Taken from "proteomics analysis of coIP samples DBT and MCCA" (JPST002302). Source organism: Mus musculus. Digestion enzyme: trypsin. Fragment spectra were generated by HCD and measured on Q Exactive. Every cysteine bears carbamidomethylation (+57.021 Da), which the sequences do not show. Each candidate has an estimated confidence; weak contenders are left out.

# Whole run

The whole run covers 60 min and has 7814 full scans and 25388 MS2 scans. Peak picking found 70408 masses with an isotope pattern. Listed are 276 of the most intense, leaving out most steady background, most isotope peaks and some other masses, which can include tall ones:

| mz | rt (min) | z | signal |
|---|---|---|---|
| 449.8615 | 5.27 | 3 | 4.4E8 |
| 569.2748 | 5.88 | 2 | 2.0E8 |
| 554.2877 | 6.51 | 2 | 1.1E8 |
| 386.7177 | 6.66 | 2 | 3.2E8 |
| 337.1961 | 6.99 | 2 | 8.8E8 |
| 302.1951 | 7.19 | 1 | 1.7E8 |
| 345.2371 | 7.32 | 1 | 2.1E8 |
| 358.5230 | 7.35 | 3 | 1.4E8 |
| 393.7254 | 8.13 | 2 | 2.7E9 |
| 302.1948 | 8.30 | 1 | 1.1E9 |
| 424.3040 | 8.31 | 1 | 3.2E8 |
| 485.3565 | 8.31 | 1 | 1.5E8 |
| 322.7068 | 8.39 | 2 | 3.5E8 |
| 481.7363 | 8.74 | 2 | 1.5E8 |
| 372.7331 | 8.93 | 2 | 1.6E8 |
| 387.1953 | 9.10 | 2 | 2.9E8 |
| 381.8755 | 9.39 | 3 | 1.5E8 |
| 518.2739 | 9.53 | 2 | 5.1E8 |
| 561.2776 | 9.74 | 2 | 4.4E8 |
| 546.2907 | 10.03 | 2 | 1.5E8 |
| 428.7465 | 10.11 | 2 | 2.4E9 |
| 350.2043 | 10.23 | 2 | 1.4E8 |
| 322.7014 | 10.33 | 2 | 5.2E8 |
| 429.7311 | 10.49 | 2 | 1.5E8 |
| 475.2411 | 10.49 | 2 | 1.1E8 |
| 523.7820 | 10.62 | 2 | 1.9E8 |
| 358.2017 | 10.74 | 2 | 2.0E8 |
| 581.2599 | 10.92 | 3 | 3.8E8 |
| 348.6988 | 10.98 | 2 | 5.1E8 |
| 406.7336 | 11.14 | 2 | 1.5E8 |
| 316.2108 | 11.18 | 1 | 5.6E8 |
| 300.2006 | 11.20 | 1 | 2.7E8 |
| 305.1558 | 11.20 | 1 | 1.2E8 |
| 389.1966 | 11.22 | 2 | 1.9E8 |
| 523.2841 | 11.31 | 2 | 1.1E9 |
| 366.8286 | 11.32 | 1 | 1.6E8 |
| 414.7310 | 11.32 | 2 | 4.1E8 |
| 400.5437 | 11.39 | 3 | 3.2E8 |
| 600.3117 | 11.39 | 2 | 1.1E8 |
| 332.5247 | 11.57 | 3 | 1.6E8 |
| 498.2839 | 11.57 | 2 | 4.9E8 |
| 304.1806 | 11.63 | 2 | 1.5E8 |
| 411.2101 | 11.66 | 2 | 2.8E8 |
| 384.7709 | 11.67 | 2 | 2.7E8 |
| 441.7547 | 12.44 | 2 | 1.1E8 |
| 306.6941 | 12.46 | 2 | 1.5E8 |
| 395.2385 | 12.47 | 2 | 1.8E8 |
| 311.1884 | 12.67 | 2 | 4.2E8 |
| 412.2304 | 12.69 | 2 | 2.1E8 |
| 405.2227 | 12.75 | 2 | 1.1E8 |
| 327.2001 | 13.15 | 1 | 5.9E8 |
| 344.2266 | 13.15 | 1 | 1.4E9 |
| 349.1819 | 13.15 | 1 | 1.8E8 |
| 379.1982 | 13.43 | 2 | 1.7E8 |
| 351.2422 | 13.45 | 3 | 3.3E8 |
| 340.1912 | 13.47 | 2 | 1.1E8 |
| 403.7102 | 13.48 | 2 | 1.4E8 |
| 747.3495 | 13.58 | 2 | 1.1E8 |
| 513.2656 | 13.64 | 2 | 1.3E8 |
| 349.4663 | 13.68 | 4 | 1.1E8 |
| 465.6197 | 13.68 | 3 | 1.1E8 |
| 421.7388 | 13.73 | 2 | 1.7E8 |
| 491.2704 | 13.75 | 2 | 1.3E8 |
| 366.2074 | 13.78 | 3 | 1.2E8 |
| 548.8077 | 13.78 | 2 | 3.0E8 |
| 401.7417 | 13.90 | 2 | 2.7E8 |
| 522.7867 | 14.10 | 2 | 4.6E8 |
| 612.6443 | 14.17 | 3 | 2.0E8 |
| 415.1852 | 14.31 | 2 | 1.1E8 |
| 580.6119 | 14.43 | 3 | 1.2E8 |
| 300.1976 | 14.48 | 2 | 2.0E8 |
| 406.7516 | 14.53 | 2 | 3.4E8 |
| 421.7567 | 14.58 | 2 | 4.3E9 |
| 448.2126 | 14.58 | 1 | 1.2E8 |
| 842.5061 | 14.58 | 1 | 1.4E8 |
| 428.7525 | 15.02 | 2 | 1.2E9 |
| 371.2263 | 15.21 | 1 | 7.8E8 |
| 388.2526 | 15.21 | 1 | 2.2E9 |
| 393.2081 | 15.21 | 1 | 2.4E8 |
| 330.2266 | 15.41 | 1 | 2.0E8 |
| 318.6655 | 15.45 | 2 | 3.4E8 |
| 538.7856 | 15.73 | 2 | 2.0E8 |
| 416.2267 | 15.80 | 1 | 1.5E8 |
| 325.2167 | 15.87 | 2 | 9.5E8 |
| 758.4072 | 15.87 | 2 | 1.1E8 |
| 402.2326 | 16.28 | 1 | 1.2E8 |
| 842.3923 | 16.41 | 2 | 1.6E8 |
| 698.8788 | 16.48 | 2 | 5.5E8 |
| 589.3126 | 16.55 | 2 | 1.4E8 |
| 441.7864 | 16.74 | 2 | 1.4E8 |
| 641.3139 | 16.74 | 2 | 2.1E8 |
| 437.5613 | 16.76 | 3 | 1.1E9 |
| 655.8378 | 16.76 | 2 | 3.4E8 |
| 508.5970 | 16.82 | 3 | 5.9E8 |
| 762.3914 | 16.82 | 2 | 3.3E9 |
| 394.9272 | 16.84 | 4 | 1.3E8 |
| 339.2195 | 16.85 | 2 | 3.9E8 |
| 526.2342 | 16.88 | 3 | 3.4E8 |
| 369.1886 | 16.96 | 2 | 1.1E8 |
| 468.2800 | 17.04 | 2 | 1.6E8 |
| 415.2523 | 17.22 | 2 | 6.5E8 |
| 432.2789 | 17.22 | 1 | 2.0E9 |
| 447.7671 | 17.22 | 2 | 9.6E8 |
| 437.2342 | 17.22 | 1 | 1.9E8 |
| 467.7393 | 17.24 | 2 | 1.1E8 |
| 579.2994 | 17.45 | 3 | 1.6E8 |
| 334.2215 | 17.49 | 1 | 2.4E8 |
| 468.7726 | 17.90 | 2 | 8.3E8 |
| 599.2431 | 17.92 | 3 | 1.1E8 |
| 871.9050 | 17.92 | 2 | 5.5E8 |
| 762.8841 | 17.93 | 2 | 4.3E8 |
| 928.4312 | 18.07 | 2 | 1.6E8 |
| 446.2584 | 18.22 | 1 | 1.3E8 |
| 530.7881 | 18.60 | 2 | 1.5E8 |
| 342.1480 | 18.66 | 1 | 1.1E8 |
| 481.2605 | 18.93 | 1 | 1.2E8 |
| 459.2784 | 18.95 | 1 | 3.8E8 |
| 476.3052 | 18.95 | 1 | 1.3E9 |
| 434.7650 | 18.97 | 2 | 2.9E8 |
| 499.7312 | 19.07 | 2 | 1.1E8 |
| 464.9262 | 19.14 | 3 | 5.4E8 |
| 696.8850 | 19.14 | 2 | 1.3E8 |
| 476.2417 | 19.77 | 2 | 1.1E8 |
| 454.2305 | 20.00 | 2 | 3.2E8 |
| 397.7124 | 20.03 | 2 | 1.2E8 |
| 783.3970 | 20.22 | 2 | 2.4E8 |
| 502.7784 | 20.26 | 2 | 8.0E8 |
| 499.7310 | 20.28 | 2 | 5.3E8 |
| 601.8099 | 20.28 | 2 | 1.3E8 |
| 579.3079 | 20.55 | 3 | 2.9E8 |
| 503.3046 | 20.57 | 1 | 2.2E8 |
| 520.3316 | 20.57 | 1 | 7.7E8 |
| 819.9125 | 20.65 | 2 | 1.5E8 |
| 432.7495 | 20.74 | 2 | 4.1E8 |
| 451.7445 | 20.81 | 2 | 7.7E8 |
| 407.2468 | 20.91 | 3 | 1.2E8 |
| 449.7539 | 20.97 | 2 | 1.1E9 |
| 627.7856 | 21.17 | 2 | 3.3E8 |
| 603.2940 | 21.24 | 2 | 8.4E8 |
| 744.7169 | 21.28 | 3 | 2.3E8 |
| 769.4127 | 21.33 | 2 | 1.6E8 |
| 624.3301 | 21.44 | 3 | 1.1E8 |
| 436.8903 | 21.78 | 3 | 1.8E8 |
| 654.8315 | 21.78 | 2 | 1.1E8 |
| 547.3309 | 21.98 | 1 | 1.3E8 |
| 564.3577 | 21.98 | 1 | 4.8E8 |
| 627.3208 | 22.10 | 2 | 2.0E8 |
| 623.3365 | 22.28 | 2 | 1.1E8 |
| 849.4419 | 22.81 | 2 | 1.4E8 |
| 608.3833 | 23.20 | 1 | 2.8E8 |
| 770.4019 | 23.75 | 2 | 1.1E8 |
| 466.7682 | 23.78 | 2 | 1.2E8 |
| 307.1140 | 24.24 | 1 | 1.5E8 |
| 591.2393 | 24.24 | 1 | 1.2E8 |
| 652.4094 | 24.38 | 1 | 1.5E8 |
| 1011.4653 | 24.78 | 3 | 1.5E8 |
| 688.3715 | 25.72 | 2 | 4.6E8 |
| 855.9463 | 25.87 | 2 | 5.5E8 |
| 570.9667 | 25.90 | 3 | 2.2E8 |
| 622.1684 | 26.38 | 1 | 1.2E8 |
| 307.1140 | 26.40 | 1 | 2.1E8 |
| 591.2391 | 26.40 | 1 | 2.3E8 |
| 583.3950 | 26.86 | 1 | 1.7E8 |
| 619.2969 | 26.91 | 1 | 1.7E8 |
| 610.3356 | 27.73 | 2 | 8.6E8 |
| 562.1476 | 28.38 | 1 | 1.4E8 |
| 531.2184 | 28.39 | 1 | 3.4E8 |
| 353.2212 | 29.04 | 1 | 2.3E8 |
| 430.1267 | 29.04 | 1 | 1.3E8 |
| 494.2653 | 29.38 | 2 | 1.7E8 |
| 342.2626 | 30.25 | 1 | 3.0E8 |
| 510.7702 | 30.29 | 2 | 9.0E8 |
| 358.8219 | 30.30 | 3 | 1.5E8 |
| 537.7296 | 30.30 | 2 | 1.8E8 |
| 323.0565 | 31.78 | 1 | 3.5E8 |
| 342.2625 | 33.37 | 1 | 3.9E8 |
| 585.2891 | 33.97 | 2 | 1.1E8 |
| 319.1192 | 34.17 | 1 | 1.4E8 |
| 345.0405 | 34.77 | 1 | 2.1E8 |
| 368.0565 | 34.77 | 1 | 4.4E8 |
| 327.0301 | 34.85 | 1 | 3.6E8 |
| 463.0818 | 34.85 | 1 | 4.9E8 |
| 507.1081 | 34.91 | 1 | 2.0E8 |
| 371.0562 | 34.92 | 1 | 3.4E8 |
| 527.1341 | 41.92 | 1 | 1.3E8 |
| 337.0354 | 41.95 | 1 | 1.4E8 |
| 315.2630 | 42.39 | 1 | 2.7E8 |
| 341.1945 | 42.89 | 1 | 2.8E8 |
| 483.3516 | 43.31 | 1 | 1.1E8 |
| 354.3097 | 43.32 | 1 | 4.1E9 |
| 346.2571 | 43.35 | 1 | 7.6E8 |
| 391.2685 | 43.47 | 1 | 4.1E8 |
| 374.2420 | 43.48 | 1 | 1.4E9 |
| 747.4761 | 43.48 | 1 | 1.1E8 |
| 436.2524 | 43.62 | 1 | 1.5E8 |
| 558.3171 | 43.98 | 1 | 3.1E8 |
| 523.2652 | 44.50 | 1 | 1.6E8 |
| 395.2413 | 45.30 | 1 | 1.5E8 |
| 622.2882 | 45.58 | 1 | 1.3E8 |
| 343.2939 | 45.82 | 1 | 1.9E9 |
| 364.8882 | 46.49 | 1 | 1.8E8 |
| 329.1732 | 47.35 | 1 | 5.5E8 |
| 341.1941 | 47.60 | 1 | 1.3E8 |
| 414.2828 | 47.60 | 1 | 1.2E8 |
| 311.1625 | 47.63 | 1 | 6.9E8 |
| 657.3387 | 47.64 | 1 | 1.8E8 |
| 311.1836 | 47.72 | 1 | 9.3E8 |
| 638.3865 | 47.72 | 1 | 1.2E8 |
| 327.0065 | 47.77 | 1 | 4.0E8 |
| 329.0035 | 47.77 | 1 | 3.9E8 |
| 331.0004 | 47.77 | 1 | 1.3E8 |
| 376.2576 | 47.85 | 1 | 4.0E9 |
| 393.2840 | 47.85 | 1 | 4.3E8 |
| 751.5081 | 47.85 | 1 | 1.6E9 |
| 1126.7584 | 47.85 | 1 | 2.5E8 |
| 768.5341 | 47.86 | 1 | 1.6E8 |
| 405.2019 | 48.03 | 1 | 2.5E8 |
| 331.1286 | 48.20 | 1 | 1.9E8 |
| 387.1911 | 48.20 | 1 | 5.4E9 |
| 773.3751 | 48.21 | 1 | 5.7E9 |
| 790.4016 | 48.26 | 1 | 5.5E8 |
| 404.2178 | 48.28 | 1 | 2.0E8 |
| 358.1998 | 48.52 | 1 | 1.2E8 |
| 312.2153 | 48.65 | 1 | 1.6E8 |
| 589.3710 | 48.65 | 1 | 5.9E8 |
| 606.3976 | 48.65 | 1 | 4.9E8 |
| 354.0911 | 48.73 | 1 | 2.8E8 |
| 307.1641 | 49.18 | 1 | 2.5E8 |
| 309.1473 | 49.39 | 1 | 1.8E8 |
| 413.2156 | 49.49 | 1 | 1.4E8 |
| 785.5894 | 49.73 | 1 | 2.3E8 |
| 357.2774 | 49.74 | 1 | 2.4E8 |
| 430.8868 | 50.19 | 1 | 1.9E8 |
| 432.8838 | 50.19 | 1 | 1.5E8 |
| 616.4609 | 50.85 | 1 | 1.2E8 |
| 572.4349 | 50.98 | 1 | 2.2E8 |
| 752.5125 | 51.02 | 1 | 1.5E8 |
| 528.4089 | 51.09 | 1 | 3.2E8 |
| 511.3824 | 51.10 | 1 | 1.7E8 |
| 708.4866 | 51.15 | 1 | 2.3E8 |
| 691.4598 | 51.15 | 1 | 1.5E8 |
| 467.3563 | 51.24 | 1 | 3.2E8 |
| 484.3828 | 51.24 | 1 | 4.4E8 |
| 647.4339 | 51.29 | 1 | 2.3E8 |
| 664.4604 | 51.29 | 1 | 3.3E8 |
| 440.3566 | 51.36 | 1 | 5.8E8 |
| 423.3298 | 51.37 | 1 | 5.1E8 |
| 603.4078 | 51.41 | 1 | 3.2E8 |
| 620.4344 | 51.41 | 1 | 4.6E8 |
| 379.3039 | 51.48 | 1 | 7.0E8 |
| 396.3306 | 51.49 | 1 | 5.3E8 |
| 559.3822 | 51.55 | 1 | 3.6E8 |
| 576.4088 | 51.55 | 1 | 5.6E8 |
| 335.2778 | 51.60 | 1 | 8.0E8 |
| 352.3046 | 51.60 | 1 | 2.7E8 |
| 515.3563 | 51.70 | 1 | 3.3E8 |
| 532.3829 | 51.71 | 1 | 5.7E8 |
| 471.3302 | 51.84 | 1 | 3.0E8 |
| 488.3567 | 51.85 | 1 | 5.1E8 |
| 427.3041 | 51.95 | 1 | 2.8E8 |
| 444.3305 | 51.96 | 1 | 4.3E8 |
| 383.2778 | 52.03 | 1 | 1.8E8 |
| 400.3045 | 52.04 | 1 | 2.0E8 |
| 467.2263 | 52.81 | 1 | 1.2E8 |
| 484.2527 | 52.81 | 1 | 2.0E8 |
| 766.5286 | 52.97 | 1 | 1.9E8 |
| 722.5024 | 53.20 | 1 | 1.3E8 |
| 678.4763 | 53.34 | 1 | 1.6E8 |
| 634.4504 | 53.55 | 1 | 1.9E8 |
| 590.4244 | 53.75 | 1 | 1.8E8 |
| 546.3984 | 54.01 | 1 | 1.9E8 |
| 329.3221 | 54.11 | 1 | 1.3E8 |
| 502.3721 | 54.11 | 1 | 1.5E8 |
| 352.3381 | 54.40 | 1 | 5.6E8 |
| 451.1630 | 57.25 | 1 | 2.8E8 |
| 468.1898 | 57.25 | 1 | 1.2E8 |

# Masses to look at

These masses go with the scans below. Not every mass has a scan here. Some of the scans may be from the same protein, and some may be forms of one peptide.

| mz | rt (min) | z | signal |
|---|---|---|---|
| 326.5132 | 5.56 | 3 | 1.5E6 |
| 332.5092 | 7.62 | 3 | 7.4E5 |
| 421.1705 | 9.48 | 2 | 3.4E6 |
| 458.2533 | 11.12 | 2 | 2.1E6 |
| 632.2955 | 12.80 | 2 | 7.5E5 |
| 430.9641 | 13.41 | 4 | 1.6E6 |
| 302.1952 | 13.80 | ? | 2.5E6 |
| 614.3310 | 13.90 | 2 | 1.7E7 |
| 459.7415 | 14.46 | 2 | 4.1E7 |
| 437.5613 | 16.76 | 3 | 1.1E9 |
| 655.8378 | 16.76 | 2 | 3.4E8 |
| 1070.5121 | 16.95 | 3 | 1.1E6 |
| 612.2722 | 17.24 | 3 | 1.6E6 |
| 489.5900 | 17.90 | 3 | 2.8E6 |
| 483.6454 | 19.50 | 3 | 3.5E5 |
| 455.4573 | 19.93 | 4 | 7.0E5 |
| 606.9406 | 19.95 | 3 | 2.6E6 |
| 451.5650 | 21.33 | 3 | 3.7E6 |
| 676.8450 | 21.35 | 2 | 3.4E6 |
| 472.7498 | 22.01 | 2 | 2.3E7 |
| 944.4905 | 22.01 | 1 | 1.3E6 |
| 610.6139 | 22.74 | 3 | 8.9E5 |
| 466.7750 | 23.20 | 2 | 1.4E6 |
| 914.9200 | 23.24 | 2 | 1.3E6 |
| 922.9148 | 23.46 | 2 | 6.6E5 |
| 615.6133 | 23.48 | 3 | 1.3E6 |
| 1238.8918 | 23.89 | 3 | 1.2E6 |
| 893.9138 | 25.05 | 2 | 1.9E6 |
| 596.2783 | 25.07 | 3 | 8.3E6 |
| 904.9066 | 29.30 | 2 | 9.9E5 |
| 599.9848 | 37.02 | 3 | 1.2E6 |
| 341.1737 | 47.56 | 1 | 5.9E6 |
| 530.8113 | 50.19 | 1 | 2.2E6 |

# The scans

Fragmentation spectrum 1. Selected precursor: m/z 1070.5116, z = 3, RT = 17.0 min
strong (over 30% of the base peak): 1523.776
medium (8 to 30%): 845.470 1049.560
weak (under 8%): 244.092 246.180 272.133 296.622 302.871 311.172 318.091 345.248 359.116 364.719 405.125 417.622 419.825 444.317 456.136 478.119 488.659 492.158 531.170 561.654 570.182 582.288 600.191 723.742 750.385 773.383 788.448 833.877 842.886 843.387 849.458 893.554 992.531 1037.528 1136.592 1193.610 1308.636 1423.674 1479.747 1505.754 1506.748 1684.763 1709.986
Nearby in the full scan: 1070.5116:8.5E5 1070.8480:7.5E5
Peak labels: nothing assigned
Peptide: unknown

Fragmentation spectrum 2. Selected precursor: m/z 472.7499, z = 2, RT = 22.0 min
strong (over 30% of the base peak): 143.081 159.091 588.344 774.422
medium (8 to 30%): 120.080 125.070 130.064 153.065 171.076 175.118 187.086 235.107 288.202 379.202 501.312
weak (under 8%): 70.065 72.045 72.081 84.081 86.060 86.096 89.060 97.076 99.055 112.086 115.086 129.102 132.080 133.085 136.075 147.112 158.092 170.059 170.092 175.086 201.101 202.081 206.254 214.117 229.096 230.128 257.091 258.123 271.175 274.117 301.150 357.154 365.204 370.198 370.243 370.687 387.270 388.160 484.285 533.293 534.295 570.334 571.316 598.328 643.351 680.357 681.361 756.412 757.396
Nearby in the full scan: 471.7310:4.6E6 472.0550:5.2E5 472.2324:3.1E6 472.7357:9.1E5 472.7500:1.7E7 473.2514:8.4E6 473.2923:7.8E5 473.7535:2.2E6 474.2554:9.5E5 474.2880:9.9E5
Peak labels: 72.045 -> a1; 72.081 -> imm(V); 86.096 -> imm(L/I); 112.086 -> imm(R-17); 143.081 -> a2; 153.065 -> b2-18; 158.092 -> y1-17; 159.091 -> imm(W); 171.076 -> b2; 175.118 -> y1; 202.081 -> int SN; 214.117 -> int NV; 230.128 -> int AW-28; 258.123 -> int AW; 271.175 -> y2-17; 274.117 -> int WS; 288.202 -> y2; 301.150 -> int SNV; 357.154 -> b3; 370.243 -> y3-17; 379.202 -> y6-17(2+); 387.270 -> y3; 388.160 -> int WSN; 484.285 -> y4-17; 501.312 -> y4; 570.334 -> y5-18; 571.316 -> y5-17; 588.344 -> y5; 756.412 -> y6-18; 757.396 -> y6-17; 774.422 -> y6
Peptide: (+42.01)-GAWSNVLR
Confidence: 0.85
Close rivals: none of these - 0.15

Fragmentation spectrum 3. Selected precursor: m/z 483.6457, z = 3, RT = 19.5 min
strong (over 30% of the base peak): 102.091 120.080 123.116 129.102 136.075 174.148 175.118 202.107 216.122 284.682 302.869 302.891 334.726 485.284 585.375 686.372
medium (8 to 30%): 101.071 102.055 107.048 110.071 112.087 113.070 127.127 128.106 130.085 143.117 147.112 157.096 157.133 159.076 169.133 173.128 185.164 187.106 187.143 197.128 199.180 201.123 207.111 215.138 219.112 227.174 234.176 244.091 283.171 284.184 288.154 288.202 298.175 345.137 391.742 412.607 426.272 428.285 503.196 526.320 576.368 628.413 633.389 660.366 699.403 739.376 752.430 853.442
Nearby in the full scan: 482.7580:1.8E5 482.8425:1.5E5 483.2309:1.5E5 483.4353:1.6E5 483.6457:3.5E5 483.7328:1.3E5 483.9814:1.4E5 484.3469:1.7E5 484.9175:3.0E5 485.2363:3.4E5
Peak labels: nothing assigned
Peptide: unknown

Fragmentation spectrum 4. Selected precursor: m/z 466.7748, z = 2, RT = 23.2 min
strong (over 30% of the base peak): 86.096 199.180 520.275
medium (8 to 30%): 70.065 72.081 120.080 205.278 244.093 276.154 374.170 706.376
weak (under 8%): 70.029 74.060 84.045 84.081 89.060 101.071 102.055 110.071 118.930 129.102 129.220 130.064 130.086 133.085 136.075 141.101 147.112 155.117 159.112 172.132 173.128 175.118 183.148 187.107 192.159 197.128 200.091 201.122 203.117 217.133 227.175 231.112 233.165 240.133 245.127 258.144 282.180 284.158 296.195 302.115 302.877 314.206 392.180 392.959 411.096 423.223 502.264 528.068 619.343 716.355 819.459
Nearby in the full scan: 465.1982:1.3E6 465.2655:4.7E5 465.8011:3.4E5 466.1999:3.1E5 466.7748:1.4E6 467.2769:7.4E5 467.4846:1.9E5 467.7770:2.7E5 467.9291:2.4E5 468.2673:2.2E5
Peak labels: 70.065 -> imm(P); 72.081 -> imm(V); 84.045 -> imm(E-18); 84.081 -> imm(K-17); 86.096 -> imm(L/I); 102.055 -> imm(E); 120.080 -> imm(F); 129.102 -> y1-18; 130.086 -> y1-17; 147.112 -> y1; 159.112 -> int SV-28; 173.128 -> int LS-28; 187.107 -> int SV; 197.128 -> int VP; 199.180 -> a2; 201.122 -> int LS; 217.133 -> int PF-28; 227.175 -> b2; 245.127 -> int PF; 258.144 -> y2-18; 276.154 -> y2; 284.158 -> int SVP; 296.195 -> b3-18; 314.206 -> b3; 374.170 -> int PFE; 423.223 -> y3; 502.264 -> y4-18; 520.275 -> y4; 619.343 -> y5; 706.376 -> y6; 819.459 -> y7
Peptide: LLSVPFEK
Confidence: 0.99

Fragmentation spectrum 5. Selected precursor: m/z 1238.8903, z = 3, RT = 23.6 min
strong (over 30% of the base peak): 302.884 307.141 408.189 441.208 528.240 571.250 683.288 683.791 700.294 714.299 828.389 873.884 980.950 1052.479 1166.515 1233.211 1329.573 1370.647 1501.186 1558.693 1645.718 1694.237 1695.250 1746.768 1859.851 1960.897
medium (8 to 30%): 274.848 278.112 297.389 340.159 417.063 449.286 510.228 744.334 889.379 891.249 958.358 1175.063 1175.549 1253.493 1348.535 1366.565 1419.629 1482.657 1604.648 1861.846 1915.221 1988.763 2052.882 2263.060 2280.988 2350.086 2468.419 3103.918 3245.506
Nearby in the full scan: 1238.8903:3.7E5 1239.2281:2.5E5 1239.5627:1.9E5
Peak labels: 278.112 -> int YN; 307.141 -> y2; 340.159 -> int PQN; 408.189 -> y3; 441.208 -> b4; 510.228 -> b5-18; 528.240 -> b5; 571.250 -> y4; 700.294 -> y5; 714.299 -> b7; 828.389 -> y6; 873.884 -> y14(2+); 958.358 -> b9-17; 980.950 -> y16(2+); 1052.479 -> y8; 1166.515 -> y9; 1175.063 -> y20(2+); 1329.573 -> y10; 1348.535 -> b12-17; 1558.693 -> y12; 1645.718 -> y13; 1694.237 -> y29(2+); 1695.250 -> b30-18(2+); 1746.768 -> y14; 1859.851 -> y15; 1960.897 -> y16
Peptide: TPQNSADCTYNLSSTLTLTSTQYNSHKEYTCK isolated at M+1
Confidence: 0.35
Close rivals: TPQNSADCTYN(+0.98)LSSTLTLTSTQYNSHKEYTCK - 0.20; none of these - 0.45

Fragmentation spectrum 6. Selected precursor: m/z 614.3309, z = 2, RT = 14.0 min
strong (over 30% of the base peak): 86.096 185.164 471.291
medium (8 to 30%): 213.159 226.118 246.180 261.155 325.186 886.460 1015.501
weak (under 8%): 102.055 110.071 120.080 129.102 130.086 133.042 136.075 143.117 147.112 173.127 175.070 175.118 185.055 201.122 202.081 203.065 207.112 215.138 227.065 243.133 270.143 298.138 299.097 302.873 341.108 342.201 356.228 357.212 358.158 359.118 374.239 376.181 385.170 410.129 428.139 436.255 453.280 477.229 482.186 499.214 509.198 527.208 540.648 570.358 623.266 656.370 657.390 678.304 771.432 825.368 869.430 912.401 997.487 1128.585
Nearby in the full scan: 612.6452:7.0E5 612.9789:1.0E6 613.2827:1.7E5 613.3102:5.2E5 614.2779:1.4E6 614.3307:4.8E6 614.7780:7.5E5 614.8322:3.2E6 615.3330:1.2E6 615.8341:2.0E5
Peak labels: 86.096 -> imm(L/I); 102.055 -> imm(E); 129.102 -> y1-18; 130.086 -> y1-17; 147.112 -> y1; 185.164 -> a2; 202.081 -> int NS; 213.159 -> b2; 215.138 -> int LE-28; 226.118 -> int PQ; 243.133 -> int LE; 246.180 -> y2; 325.186 -> int VPQ; 341.108 -> int EDN-18; 342.201 -> b3; 356.228 -> y3-18; 357.212 -> y3-17; 358.158 -> int LED; 359.118 -> int EDN; 374.239 -> y3; 453.280 -> y4-18; 471.291 -> y4; 570.358 -> y5; 657.390 -> y6; 771.432 -> y7; 869.430 -> y8-17; 886.460 -> y8; 997.487 -> y9-18; 1015.501 -> y9; 1128.585 -> y10
Peptide: VLEDNSVPQVK
Confidence: 0.99

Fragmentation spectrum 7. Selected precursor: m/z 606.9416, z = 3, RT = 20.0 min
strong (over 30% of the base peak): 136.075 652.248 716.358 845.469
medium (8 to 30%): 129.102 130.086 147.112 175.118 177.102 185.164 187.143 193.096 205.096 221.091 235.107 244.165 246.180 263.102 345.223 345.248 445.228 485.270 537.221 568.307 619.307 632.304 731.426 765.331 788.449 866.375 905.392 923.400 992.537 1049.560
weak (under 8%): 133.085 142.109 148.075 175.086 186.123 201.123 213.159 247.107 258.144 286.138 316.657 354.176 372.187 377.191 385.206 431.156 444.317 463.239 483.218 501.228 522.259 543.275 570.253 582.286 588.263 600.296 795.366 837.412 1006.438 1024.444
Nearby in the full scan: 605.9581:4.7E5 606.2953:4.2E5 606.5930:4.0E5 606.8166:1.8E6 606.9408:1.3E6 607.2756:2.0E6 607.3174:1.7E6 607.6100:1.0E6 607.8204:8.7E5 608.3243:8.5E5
Peak labels: 136.075 -> imm(Y); 175.118 -> y1; 186.123 -> b2; 316.657 -> b6(2+); 354.176 -> b4-18; 372.187 -> b4; 377.191 -> y2; 485.270 -> b5; 537.221 -> y3; 568.307 -> b6-64; 632.304 -> b6; 652.248 -> y4; 765.331 -> y5; 795.366 -> b7; 866.375 -> y6; 905.392 -> y7-18; 923.400 -> y7; 1006.438 -> y8-18; 1024.444 -> y8
Peptide: KGADIM(+15.99)YTGTLDCW(+15.99)R
Confidence: 0.90

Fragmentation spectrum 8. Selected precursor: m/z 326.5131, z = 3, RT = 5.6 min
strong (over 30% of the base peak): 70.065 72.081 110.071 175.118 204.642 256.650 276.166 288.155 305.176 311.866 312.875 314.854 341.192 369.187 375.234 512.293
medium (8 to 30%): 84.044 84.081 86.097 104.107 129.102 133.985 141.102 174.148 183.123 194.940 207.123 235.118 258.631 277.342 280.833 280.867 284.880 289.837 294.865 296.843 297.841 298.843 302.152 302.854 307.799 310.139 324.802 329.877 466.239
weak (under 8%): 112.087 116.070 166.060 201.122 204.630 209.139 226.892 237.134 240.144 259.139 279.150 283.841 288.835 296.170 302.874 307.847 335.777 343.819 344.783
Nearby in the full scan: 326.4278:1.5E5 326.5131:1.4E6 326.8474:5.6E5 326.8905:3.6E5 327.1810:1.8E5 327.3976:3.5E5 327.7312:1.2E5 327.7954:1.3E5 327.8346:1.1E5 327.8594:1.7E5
Peak labels: 70.065 -> imm(P); 72.081 -> imm(V); 84.044 -> imm(E-18); 110.071 -> imm(H); 112.087 -> imm(R-17); 175.118 -> y1; 183.123 -> b1; 201.122 -> int VT; 207.123 -> int PH-28; 209.139 -> int HV-28; 235.118 -> int PH; 237.134 -> int HV; 240.144 -> b2; 256.650 -> y4(2+); 259.139 -> y2-17; 276.166 -> y2; 296.170 -> y5-18(2+); 302.152 -> b5(2+); 305.176 -> y5(2+); 341.192 -> a3; 369.187 -> b3; 375.234 -> y3; 466.239 -> b4; 512.293 -> y4
Peptide: (+26.02)-RGEPHVTR
Confidence: 0.80
Close rivals: none of these - 0.20

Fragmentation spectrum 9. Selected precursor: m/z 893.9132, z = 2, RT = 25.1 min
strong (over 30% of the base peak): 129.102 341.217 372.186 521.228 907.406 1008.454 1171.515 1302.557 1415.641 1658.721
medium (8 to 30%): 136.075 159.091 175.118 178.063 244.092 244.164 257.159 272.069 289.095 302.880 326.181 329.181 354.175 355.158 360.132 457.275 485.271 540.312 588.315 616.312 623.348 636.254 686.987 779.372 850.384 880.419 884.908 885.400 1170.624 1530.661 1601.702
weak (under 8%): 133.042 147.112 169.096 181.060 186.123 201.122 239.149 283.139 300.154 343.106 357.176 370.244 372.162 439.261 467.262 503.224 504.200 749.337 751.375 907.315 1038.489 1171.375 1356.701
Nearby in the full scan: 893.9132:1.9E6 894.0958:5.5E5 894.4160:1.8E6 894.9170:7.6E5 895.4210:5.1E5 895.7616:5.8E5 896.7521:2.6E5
Against scan 7, the neutral mass is about 31.99 Da lighter. The peaks in common include that scan's b2, b4, b5 and y1.
Peak labels: 133.042 -> imm(C(cam)); 136.075 -> imm(Y); 159.091 -> imm(W); 169.096 -> b2-17; 175.118 -> y1; 186.123 -> b2; 239.149 -> b3-18; 244.092 -> int GAD; 257.159 -> b3; 300.154 -> int ADI; 354.175 -> b4-18; 355.158 -> b4-17; 357.176 -> int GADI; 372.186 -> b4; 457.275 -> a5; 467.262 -> b5-18; 485.271 -> b5; 504.200 -> y3-17; 521.228 -> y3; 588.315 -> a6; 616.312 -> b6; 636.254 -> y4; 749.337 -> y5; 751.375 -> a7; 779.372 -> b7; 850.384 -> y6; 880.419 -> b8; 884.908 -> parent-18(2+); 885.400 -> parent-17(2+); 907.406 -> y7; 1008.454 -> y8; 1038.489 -> b10; 1171.515 -> y9; 1302.557 -> y10; 1415.641 -> y11; 1530.661 -> y12; 1601.702 -> y13; 1658.721 -> y14
Peptide: KGADIMYTGTLDCWR
Confidence: 0.99

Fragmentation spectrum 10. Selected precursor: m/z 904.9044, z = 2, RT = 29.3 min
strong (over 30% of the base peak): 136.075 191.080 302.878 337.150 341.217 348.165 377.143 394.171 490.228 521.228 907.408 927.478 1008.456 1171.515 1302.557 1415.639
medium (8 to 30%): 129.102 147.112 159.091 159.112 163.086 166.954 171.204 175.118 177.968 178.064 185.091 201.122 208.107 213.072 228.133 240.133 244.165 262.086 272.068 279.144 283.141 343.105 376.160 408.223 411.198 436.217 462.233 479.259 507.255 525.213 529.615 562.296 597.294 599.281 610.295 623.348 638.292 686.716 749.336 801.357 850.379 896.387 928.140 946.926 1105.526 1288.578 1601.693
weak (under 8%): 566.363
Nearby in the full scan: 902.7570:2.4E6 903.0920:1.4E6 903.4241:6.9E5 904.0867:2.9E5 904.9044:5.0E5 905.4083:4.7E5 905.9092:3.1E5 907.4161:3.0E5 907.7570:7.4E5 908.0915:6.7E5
Peak labels: nothing assigned
Peptide: unknown

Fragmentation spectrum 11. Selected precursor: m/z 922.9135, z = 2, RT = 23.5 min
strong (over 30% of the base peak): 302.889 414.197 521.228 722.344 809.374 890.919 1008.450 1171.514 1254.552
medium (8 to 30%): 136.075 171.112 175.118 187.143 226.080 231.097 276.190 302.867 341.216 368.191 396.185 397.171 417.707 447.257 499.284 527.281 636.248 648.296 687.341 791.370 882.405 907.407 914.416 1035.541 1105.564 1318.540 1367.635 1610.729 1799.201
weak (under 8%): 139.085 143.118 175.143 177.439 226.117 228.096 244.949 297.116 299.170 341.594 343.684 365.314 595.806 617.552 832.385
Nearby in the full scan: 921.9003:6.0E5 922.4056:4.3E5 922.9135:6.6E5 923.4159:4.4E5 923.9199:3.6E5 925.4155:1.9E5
Compared with scan 9, this peptide measures about 58.00 Da heavier. Recurring here: scan 9's y1, y3, y4, y7, y8 and y9.
Peak labels: 136.075 -> imm(Y); 143.118 -> a1; 171.112 -> b1; 175.118 -> y1; 299.170 -> b3; 396.185 -> b4-18; 397.171 -> b4-17; 414.197 -> b4; 499.284 -> a5; 521.228 -> y3; 527.281 -> b5; 636.248 -> y4; 890.919 -> parent-64(2+); 907.407 -> y7; 1008.450 -> y8; 1171.514 -> y9; 1254.552 -> y10-64; 1318.540 -> y10; 1367.635 -> y11-64
Peptide: (+42.01)-KGADIM(+15.99)YTGTLDCWR
Confidence: 0.85
Close rivals: none of these - 0.15

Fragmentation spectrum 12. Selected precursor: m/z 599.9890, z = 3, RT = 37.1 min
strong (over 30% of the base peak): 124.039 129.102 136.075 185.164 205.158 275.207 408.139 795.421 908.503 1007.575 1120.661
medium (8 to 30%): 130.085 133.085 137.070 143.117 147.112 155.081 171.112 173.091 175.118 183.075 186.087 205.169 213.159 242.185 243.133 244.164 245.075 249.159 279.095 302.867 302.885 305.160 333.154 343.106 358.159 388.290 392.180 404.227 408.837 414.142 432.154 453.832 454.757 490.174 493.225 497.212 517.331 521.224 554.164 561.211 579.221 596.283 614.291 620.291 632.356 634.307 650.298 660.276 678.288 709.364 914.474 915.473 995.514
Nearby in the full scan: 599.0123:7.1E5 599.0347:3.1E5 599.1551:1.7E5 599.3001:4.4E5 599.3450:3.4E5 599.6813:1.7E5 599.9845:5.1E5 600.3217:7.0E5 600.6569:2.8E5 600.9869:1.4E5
Peak labels: 129.102 -> y1-18; 130.085 -> y1-17; 136.075 -> imm(Y); 147.112 -> y1; 183.075 -> b2-64; 185.164 -> int VL-28; 186.087 -> int GGA; 213.159 -> int VL; 242.185 -> int IK; 243.133 -> int EI; 245.075 -> int DE; 275.207 -> y2; 279.095 -> int YD; 333.154 -> int GGAF; 343.106 -> b4-18; 358.159 -> int DEI; 388.290 -> y3; 392.180 -> int LYD; 408.139 -> int YDE; 414.142 -> b5-18; 432.154 -> b5; 454.757 -> y7(2+); 517.331 -> y4; 521.224 -> int LYDE; 561.211 -> b6-18; 579.221 -> b6; 614.291 -> b7-64; 632.356 -> y5; 650.298 -> a7; 660.276 -> b7-18; 678.288 -> b7; 795.421 -> y6; 908.503 -> y7; 1007.575 -> y8; 1120.661 -> y9
Peptide: (+42.01)-GM(+15.99)GGAFVLVLYDEIKK
Confidence: 0.80
Close rivals: none of these - 0.20

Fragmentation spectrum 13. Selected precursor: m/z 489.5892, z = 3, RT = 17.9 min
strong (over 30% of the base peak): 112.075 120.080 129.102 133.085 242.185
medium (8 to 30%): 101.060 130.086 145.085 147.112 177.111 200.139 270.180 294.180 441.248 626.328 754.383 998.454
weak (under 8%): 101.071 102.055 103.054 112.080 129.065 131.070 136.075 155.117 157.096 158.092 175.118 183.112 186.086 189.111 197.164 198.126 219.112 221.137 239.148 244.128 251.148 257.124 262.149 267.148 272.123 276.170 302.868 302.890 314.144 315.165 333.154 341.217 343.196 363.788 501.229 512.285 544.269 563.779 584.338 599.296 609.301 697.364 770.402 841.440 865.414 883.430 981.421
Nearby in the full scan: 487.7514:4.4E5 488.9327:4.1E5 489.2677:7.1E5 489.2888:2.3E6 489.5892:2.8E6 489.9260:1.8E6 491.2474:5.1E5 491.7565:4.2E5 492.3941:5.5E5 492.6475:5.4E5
Peak labels: 101.071 -> int GA-28; 102.055 -> imm(E); 120.080 -> imm(F); 129.065 -> int GA; 129.102 -> a1; 130.086 -> y1-17; 147.112 -> y1; 157.096 -> b1; 158.092 -> int AN-28; 186.086 -> int AN; 200.139 -> int AK; 219.112 -> int AF; 242.185 -> a2; 244.128 -> int KD; 257.124 -> int ANA; 270.180 -> b2; 276.170 -> y2-18; 294.180 -> y2; 314.144 -> int GANA; 315.165 -> int AKD; 333.154 -> int NAF; 341.217 -> b3; 441.248 -> y3; 512.285 -> y4; 563.779 -> y10(2+); 584.338 -> b5; 599.296 -> y11(2+); 609.301 -> y5-17; 626.328 -> y5; 697.364 -> y6; 754.383 -> y7; 770.402 -> b7; 841.440 -> b8; 865.414 -> y8-18; 883.430 -> y8; 981.421 -> y9-17; 998.454 -> y9
Peptide: (+27.99)-KIAKDEGANAFFK
Confidence: 0.75
Close rivals: K(+27.99)IAKDEGANAFFK - 0.10; none of these - 0.15

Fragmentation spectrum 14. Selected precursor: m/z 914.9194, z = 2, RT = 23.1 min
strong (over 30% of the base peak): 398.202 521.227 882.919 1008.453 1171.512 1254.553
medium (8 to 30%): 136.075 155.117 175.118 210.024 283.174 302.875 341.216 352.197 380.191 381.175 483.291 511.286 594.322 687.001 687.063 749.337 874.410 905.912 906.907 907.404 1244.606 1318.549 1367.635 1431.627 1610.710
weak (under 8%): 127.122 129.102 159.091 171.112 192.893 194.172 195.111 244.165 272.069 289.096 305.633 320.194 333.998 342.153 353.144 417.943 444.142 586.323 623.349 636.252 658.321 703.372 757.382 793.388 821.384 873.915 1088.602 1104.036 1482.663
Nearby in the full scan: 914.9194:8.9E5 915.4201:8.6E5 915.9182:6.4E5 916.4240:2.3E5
Compared with scan 11, the neutral mass is about 15.99 Da lighter. The peaks in common include scan 11's y1, y3, y4, y7, y8, y9 and y10. Moved by the same mass: that scan's b3 to 283.174, b4 to 398.202, b5 to 511.286.
Peak labels: 127.122 -> a1; 136.075 -> imm(Y); 155.117 -> b1; 159.091 -> imm(W); 175.118 -> y1; 195.111 -> b2-17; 283.174 -> b3; 380.191 -> b4-18; 381.175 -> b4-17; 398.202 -> b4; 483.291 -> a5; 511.286 -> b5; 521.227 -> y3; 594.322 -> b6-64; 636.252 -> y4; 658.321 -> b6; 749.337 -> y5; 757.382 -> b7-64; 793.388 -> a7; 821.384 -> b7; 882.919 -> parent-64(2+); 905.912 -> parent-18(2+); 907.404 -> y7; 1008.453 -> y8; 1171.512 -> y9; 1244.606 -> b12-64; 1254.553 -> y10-64; 1318.549 -> y10; 1367.635 -> y11-64; 1431.627 -> y11; 1482.663 -> y12-64; 1610.710 -> y14-64
Peptide: (+26.02)-KGADIM(+15.99)YTGTLDCWR
Confidence: 0.90

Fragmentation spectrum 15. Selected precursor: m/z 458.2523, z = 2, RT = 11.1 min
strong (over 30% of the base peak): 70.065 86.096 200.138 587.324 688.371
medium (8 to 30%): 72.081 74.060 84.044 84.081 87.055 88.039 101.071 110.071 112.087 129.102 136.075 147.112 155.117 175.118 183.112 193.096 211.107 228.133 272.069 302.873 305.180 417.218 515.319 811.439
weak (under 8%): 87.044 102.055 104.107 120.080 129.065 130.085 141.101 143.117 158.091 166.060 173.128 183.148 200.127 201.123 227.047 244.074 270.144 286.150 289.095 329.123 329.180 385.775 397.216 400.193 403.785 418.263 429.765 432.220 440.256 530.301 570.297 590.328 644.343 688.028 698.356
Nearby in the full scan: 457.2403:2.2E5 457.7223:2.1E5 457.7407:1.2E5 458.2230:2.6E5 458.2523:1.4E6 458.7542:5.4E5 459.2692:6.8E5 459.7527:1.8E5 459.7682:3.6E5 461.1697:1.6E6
Peak labels: 74.060 -> imm(T); 84.044 -> imm(Q-17); 86.096 -> imm(L/I); 87.055 -> a1; 101.071 -> imm(Q); 112.087 -> imm(R-17); 158.091 -> y1-17; 175.118 -> y1; 200.138 -> a2; 211.107 -> b2-17; 228.133 -> b2; 286.150 -> y2-17; 329.180 -> b3; 400.193 -> y3-17; 417.218 -> y3; 530.301 -> y4; 570.297 -> y5-17; 587.324 -> y5; 688.371 -> y6
Peptide: NLTGLNQR
Confidence: 0.99

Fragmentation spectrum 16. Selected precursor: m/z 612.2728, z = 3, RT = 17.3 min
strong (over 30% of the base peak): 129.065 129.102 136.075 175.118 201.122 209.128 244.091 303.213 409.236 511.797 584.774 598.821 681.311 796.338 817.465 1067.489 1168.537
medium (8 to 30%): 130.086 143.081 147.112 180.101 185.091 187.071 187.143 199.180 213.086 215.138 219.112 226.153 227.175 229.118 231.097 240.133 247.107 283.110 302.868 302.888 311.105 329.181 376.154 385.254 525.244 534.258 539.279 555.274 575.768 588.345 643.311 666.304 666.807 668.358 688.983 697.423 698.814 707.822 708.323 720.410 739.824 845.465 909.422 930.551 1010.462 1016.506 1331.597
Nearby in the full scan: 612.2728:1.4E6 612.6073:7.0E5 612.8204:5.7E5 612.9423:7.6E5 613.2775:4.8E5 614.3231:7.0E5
Peak labels: 129.065 -> b2; 129.102 -> y1-18; 130.086 -> y1-17; 136.075 -> imm(Y); 147.112 -> y1; 244.091 -> b3; 303.213 -> y2; 376.154 -> int DIM(+15.99); 525.244 -> y8-18(2+); 575.768 -> y9-18(2+); 584.774 -> y9(2+); 666.304 -> y10(2+); 666.807 -> y10(2+) isotope; 681.311 -> y4; 707.822 -> y11-64(2+); 708.323 -> y11-64(2+) isotope; 739.824 -> y11(2+); 796.338 -> y5; 909.422 -> y6; 1010.462 -> y7; 1067.489 -> y8; 1168.537 -> y9; 1331.597 -> y10
Peptide: GADIM(+15.99)YTGTLDCW(+31.99)RK
Confidence: 0.90

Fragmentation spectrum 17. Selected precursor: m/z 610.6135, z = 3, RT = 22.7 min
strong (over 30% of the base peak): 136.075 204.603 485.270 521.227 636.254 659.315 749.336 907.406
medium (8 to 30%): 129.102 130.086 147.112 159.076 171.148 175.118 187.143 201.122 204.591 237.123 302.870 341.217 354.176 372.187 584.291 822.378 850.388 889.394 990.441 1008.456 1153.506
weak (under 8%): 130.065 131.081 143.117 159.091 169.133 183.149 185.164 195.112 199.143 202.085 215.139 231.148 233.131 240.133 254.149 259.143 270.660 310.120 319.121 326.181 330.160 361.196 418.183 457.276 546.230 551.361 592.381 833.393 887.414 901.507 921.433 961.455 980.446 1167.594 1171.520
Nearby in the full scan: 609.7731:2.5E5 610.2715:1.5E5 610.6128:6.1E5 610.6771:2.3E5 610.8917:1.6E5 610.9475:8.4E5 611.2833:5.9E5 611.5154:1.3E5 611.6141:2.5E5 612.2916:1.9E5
Peak labels: nothing assigned
Peptide: no confident match

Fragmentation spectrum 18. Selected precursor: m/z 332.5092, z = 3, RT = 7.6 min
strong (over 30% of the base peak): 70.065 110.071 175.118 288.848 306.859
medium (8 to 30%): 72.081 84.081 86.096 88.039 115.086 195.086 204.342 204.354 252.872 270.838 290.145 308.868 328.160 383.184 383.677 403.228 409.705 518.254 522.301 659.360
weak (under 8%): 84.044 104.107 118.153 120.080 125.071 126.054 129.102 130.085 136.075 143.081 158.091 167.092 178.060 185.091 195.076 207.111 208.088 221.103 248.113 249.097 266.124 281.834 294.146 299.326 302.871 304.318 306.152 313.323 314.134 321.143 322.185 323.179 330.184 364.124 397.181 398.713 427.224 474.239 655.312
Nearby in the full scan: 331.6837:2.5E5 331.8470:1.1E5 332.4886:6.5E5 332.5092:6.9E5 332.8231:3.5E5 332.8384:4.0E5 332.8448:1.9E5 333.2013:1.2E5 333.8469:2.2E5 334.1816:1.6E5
Peak labels: 86.096 -> imm(L/I); 110.071 -> imm(H); 115.086 -> a2; 120.080 -> imm(F); 125.071 -> b2-18; 143.081 -> b2; 158.091 -> y1-17; 175.118 -> y1; 266.124 -> int AGH; 322.185 -> y2; 330.184 -> y5(2+); 398.713 -> y6(2+); 427.224 -> y7(2+); 522.301 -> y4; 659.360 -> y5
Peptide: AAGHHSLFR
Confidence: 0.99

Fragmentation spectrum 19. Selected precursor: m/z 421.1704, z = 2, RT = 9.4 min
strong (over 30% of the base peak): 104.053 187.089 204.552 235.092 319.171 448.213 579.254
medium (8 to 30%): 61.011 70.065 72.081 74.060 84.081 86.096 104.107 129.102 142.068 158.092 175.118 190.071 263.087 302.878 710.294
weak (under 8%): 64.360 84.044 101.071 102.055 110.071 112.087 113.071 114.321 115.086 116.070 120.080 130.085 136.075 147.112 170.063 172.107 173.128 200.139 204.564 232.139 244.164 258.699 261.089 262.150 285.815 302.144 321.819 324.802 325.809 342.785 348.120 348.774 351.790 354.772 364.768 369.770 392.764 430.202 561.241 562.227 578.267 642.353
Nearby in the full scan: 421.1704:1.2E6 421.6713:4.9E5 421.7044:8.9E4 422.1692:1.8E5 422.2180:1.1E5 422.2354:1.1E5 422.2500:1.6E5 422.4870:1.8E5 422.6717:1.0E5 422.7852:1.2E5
Peak labels: 104.053 -> imm(M); 112.087 -> imm(R-17); 158.092 -> y1-17; 175.118 -> y1; 232.139 -> y2; 235.092 -> a2; 261.089 -> int MQ(+0.98); 263.087 -> b2; 302.144 -> y3-17; 319.171 -> y3; 348.120 -> int MQ(+0.98)S; 430.202 -> y4-18; 448.213 -> y4; 561.241 -> y5-18; 562.227 -> y5-17; 579.254 -> y5; 710.294 -> y6
Peptide: MMMQ(+0.98)SGR
Confidence: 0.99

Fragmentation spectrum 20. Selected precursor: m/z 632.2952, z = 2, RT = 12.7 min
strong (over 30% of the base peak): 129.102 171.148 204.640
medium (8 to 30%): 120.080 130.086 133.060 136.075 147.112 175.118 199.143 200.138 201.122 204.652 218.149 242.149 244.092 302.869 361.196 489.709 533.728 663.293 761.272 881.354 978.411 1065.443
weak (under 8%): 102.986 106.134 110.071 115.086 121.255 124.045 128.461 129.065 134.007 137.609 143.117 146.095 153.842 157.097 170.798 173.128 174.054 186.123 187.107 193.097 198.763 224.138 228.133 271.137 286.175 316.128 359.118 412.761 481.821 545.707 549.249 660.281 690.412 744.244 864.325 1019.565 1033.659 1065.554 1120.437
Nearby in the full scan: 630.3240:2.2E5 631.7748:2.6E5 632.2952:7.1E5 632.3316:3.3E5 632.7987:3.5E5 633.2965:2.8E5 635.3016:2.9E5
Peak labels: 129.102 -> y1-18; 130.086 -> y1-17; 147.112 -> y1; 171.148 -> a2; 199.143 -> b2; 200.138 -> y2-18; 201.122 -> y2-17; 218.149 -> y2; 286.175 -> b3; 489.709 -> y8(2+); 549.249 -> y5; 663.293 -> y6; 761.272 -> int PW(+31.99)NSED; 864.325 -> y7-17; 881.354 -> y7; 978.411 -> y8; 1065.443 -> y9
Peptide: VVSPW(+31.99)NSEDAK
Confidence: 0.90

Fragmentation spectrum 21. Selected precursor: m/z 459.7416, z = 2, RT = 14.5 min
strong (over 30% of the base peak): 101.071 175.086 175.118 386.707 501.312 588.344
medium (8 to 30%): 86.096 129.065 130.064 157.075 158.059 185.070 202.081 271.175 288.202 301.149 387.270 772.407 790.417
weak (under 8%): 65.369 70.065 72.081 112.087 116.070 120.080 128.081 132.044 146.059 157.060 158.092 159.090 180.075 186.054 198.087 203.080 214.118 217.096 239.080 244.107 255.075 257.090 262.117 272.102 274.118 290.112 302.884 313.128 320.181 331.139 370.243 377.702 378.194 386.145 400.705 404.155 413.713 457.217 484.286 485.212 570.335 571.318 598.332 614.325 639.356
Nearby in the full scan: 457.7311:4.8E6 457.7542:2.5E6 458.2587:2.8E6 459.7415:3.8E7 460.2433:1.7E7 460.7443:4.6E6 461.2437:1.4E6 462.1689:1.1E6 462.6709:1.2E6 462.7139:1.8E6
Against scan 2, the neutral mass is about 26.02 Da lighter. Recurring here: that scan's y1, y2, y3, y4 and y5. Shifted by that mass: scan 2's b3 to 331.139.
Peak labels: 72.081 -> imm(V); 86.096 -> imm(L/I); 101.071 -> a2; 112.087 -> imm(R-17); 129.065 -> b2; 158.092 -> y1-17; 159.090 -> imm(W); 175.118 -> y1; 202.081 -> int SN; 214.118 -> int NV; 262.117 -> int W(+15.99)S-28; 271.175 -> y2-17; 272.102 -> int W(+15.99)S-18; 274.118 -> int AW(+15.99); 288.202 -> y2; 290.112 -> int W(+15.99)S; 301.149 -> int SNV; 313.128 -> b3-18; 331.139 -> b3; 370.243 -> y3-17; 386.145 -> int W(+15.99)SN-18; 386.707 -> y6-18(2+); 387.270 -> y3; 404.155 -> int W(+15.99)SN; 484.286 -> y4-17; 501.312 -> y4; 570.335 -> y5-18; 571.318 -> y5-17; 588.344 -> y5; 772.407 -> y6-18; 790.417 -> y6
Peptide: GAW(+15.99)SNVLR
Confidence: 0.90

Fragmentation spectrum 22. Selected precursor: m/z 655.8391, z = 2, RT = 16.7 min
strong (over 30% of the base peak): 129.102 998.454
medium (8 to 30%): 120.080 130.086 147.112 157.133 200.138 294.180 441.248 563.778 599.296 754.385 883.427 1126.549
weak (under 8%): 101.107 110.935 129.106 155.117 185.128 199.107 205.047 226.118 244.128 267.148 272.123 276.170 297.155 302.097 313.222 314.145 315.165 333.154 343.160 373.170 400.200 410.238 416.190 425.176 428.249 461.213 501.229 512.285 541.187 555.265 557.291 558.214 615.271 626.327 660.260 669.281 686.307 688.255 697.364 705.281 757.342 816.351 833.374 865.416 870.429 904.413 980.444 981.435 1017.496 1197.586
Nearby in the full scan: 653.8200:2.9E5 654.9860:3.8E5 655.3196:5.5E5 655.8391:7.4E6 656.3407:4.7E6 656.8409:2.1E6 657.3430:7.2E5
Peak labels: 101.107 -> imm(K); 120.080 -> imm(F); 129.102 -> y1-18; 130.086 -> y1-17; 147.112 -> y1; 157.133 -> a2; 185.128 -> b2; 200.138 -> int AK; 244.128 -> int KD; 276.170 -> y2-18; 294.180 -> y2; 302.097 -> int DEG; 313.222 -> b3; 314.145 -> int GANA; 315.165 -> int AKD; 333.154 -> int NAF; 373.170 -> int KDE; 400.200 -> b8(2+); 410.238 -> b4-18; 428.249 -> b4; 441.248 -> y3; 512.285 -> y4; 555.265 -> y10-17(2+); 557.291 -> b5; 563.778 -> y10(2+); 599.296 -> y11(2+); 626.327 -> y5; 697.364 -> y6; 754.385 -> y7; 865.416 -> y8-18; 870.429 -> b9; 883.427 -> y8; 980.444 -> y9-18; 981.435 -> y9-17; 998.454 -> y9; 1017.496 -> b10; 1126.549 -> y10; 1197.586 -> y11
Peptide: IAKDEGANAFFK
Confidence: 0.99

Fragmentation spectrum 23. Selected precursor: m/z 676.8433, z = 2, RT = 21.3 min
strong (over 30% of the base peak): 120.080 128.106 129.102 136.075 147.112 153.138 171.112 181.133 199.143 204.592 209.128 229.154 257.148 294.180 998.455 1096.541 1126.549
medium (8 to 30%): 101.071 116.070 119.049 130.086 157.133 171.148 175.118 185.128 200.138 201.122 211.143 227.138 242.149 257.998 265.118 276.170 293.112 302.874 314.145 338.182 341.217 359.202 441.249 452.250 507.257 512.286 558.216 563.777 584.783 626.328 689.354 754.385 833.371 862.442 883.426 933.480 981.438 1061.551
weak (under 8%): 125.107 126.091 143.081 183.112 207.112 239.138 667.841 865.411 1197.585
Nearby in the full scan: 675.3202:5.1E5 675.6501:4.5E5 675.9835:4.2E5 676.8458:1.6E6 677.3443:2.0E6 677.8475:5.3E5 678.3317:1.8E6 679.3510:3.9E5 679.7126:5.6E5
Compared with scan 22, the neutral mass is about 42.01 Da heavier. Recurring here: that scan's y4, y5, y7, y8, y9, y10, y10(2+) and y11. Shifted by that mass: scan 22's b2 to 227.138.
Peak labels: 120.080 -> imm(F); 128.106 -> a1; 129.102 -> y1-18; 130.086 -> y1-17; 147.112 -> y1; 199.143 -> a2; 209.128 -> b2-18; 227.138 -> b2; 276.170 -> y2-18; 294.180 -> y2; 314.145 -> int GANA; 441.249 -> y3; 452.250 -> b4-18; 512.286 -> y4; 563.777 -> y10(2+); 626.328 -> y5; 667.841 -> parent-18(2+); 754.385 -> y7; 865.411 -> y8-18; 883.426 -> y8; 998.455 -> y9; 1126.549 -> y10; 1197.585 -> y11
Peptide: (+42.01)-IAKDEGANAFFK
Confidence: 0.90

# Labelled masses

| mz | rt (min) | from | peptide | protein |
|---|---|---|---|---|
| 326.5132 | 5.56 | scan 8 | (+26.02)-RGEPHVTR (uncertain) | Ppp2cb (or a close relative), if the peptide is right |
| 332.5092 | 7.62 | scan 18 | AAGHHSLFR | Phospho1 |
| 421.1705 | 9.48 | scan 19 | MMMQ(+0.98)SGR | Slc25a4 (or a close relative) |
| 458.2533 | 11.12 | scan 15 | NLTGLNQR | Coq9 |
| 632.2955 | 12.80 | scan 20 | VVSPW(+31.99)NSEDAK | Pdhb |
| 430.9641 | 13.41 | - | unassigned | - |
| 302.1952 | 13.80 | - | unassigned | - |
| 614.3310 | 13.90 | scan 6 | VLEDNSVPQVK | Pdhb |
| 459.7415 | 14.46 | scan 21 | GAW(+15.99)SNVLR | Slc25a4 (or a close relative) |
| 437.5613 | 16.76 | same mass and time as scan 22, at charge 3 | IAKDEGANAFFK | Slc25a4 |
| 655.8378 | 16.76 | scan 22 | IAKDEGANAFFK | Slc25a4 |
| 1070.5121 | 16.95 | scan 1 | unassigned | - |
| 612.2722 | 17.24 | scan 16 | GADIM(+15.99)YTGTLDCW(+31.99)RK | Slc25a4 |
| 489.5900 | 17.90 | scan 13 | (+27.99)-KIAKDEGANAFFK (site uncertain) | Slc25a4 |
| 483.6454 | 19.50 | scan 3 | unassigned | - |
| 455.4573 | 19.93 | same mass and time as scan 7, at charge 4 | KGADIM(+15.99)YTGTLDCW(+15.99)R | Slc25a4 |
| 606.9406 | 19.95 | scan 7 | KGADIM(+15.99)YTGTLDCW(+15.99)R | Slc25a4 |
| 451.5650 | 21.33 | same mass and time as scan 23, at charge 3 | (+42.01)-IAKDEGANAFFK | Slc25a4 |
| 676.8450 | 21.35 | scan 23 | (+42.01)-IAKDEGANAFFK | Slc25a4 |
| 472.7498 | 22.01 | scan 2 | (+42.01)-GAWSNVLR | Slc25a4 (or a close relative) |
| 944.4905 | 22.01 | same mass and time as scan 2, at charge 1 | (+42.01)-GAWSNVLR | Slc25a4 (or a close relative) |
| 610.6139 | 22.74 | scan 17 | unassigned | - |
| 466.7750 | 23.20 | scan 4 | LLSVPFEK | Pgls |
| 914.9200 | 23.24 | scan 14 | (+26.02)-KGADIM(+15.99)YTGTLDCWR | Slc25a4 |
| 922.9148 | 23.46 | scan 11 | (+42.01)-KGADIM(+15.99)YTGTLDCWR | Slc25a4 |
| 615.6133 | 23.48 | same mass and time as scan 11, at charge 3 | (+42.01)-KGADIM(+15.99)YTGTLDCWR | Slc25a4 |
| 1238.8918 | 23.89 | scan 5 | TPQNSADCTYNLSSTLTLTSTQYNSHKEYTCK isolated at M+1 (only a guess) | - |
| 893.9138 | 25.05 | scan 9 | KGADIMYTGTLDCWR | Slc25a4 |
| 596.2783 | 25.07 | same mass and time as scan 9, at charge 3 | KGADIMYTGTLDCWR | Slc25a4 |
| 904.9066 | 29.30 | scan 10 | unassigned | - |
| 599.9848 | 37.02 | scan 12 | (+42.01)-GM(+15.99)GGAFVLVLYDEIKK (uncertain) | Slc25a4 (or a close relative), if the peptide is right |
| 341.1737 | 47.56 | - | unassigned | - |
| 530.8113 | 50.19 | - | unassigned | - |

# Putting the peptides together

- Scans 2, 7, 9, 11, 13, 14, 16, 19, 21, 22 and 23: 6 peptides of ADP/ATP translocase 1 (Slc25a4, P48962). These scans cover residues 238-280 of its 298 residues. 2 of the peptides could also come from a close relative. Scan 12 may belong here too.
- Scans 6 and 20: 2 peptides of Pyruvate dehydrogenase E1 component subunit beta, mitochondrial (Pdhb, Q9D051). These scans cover residues 174-184 and 337-347 of its 359 residues.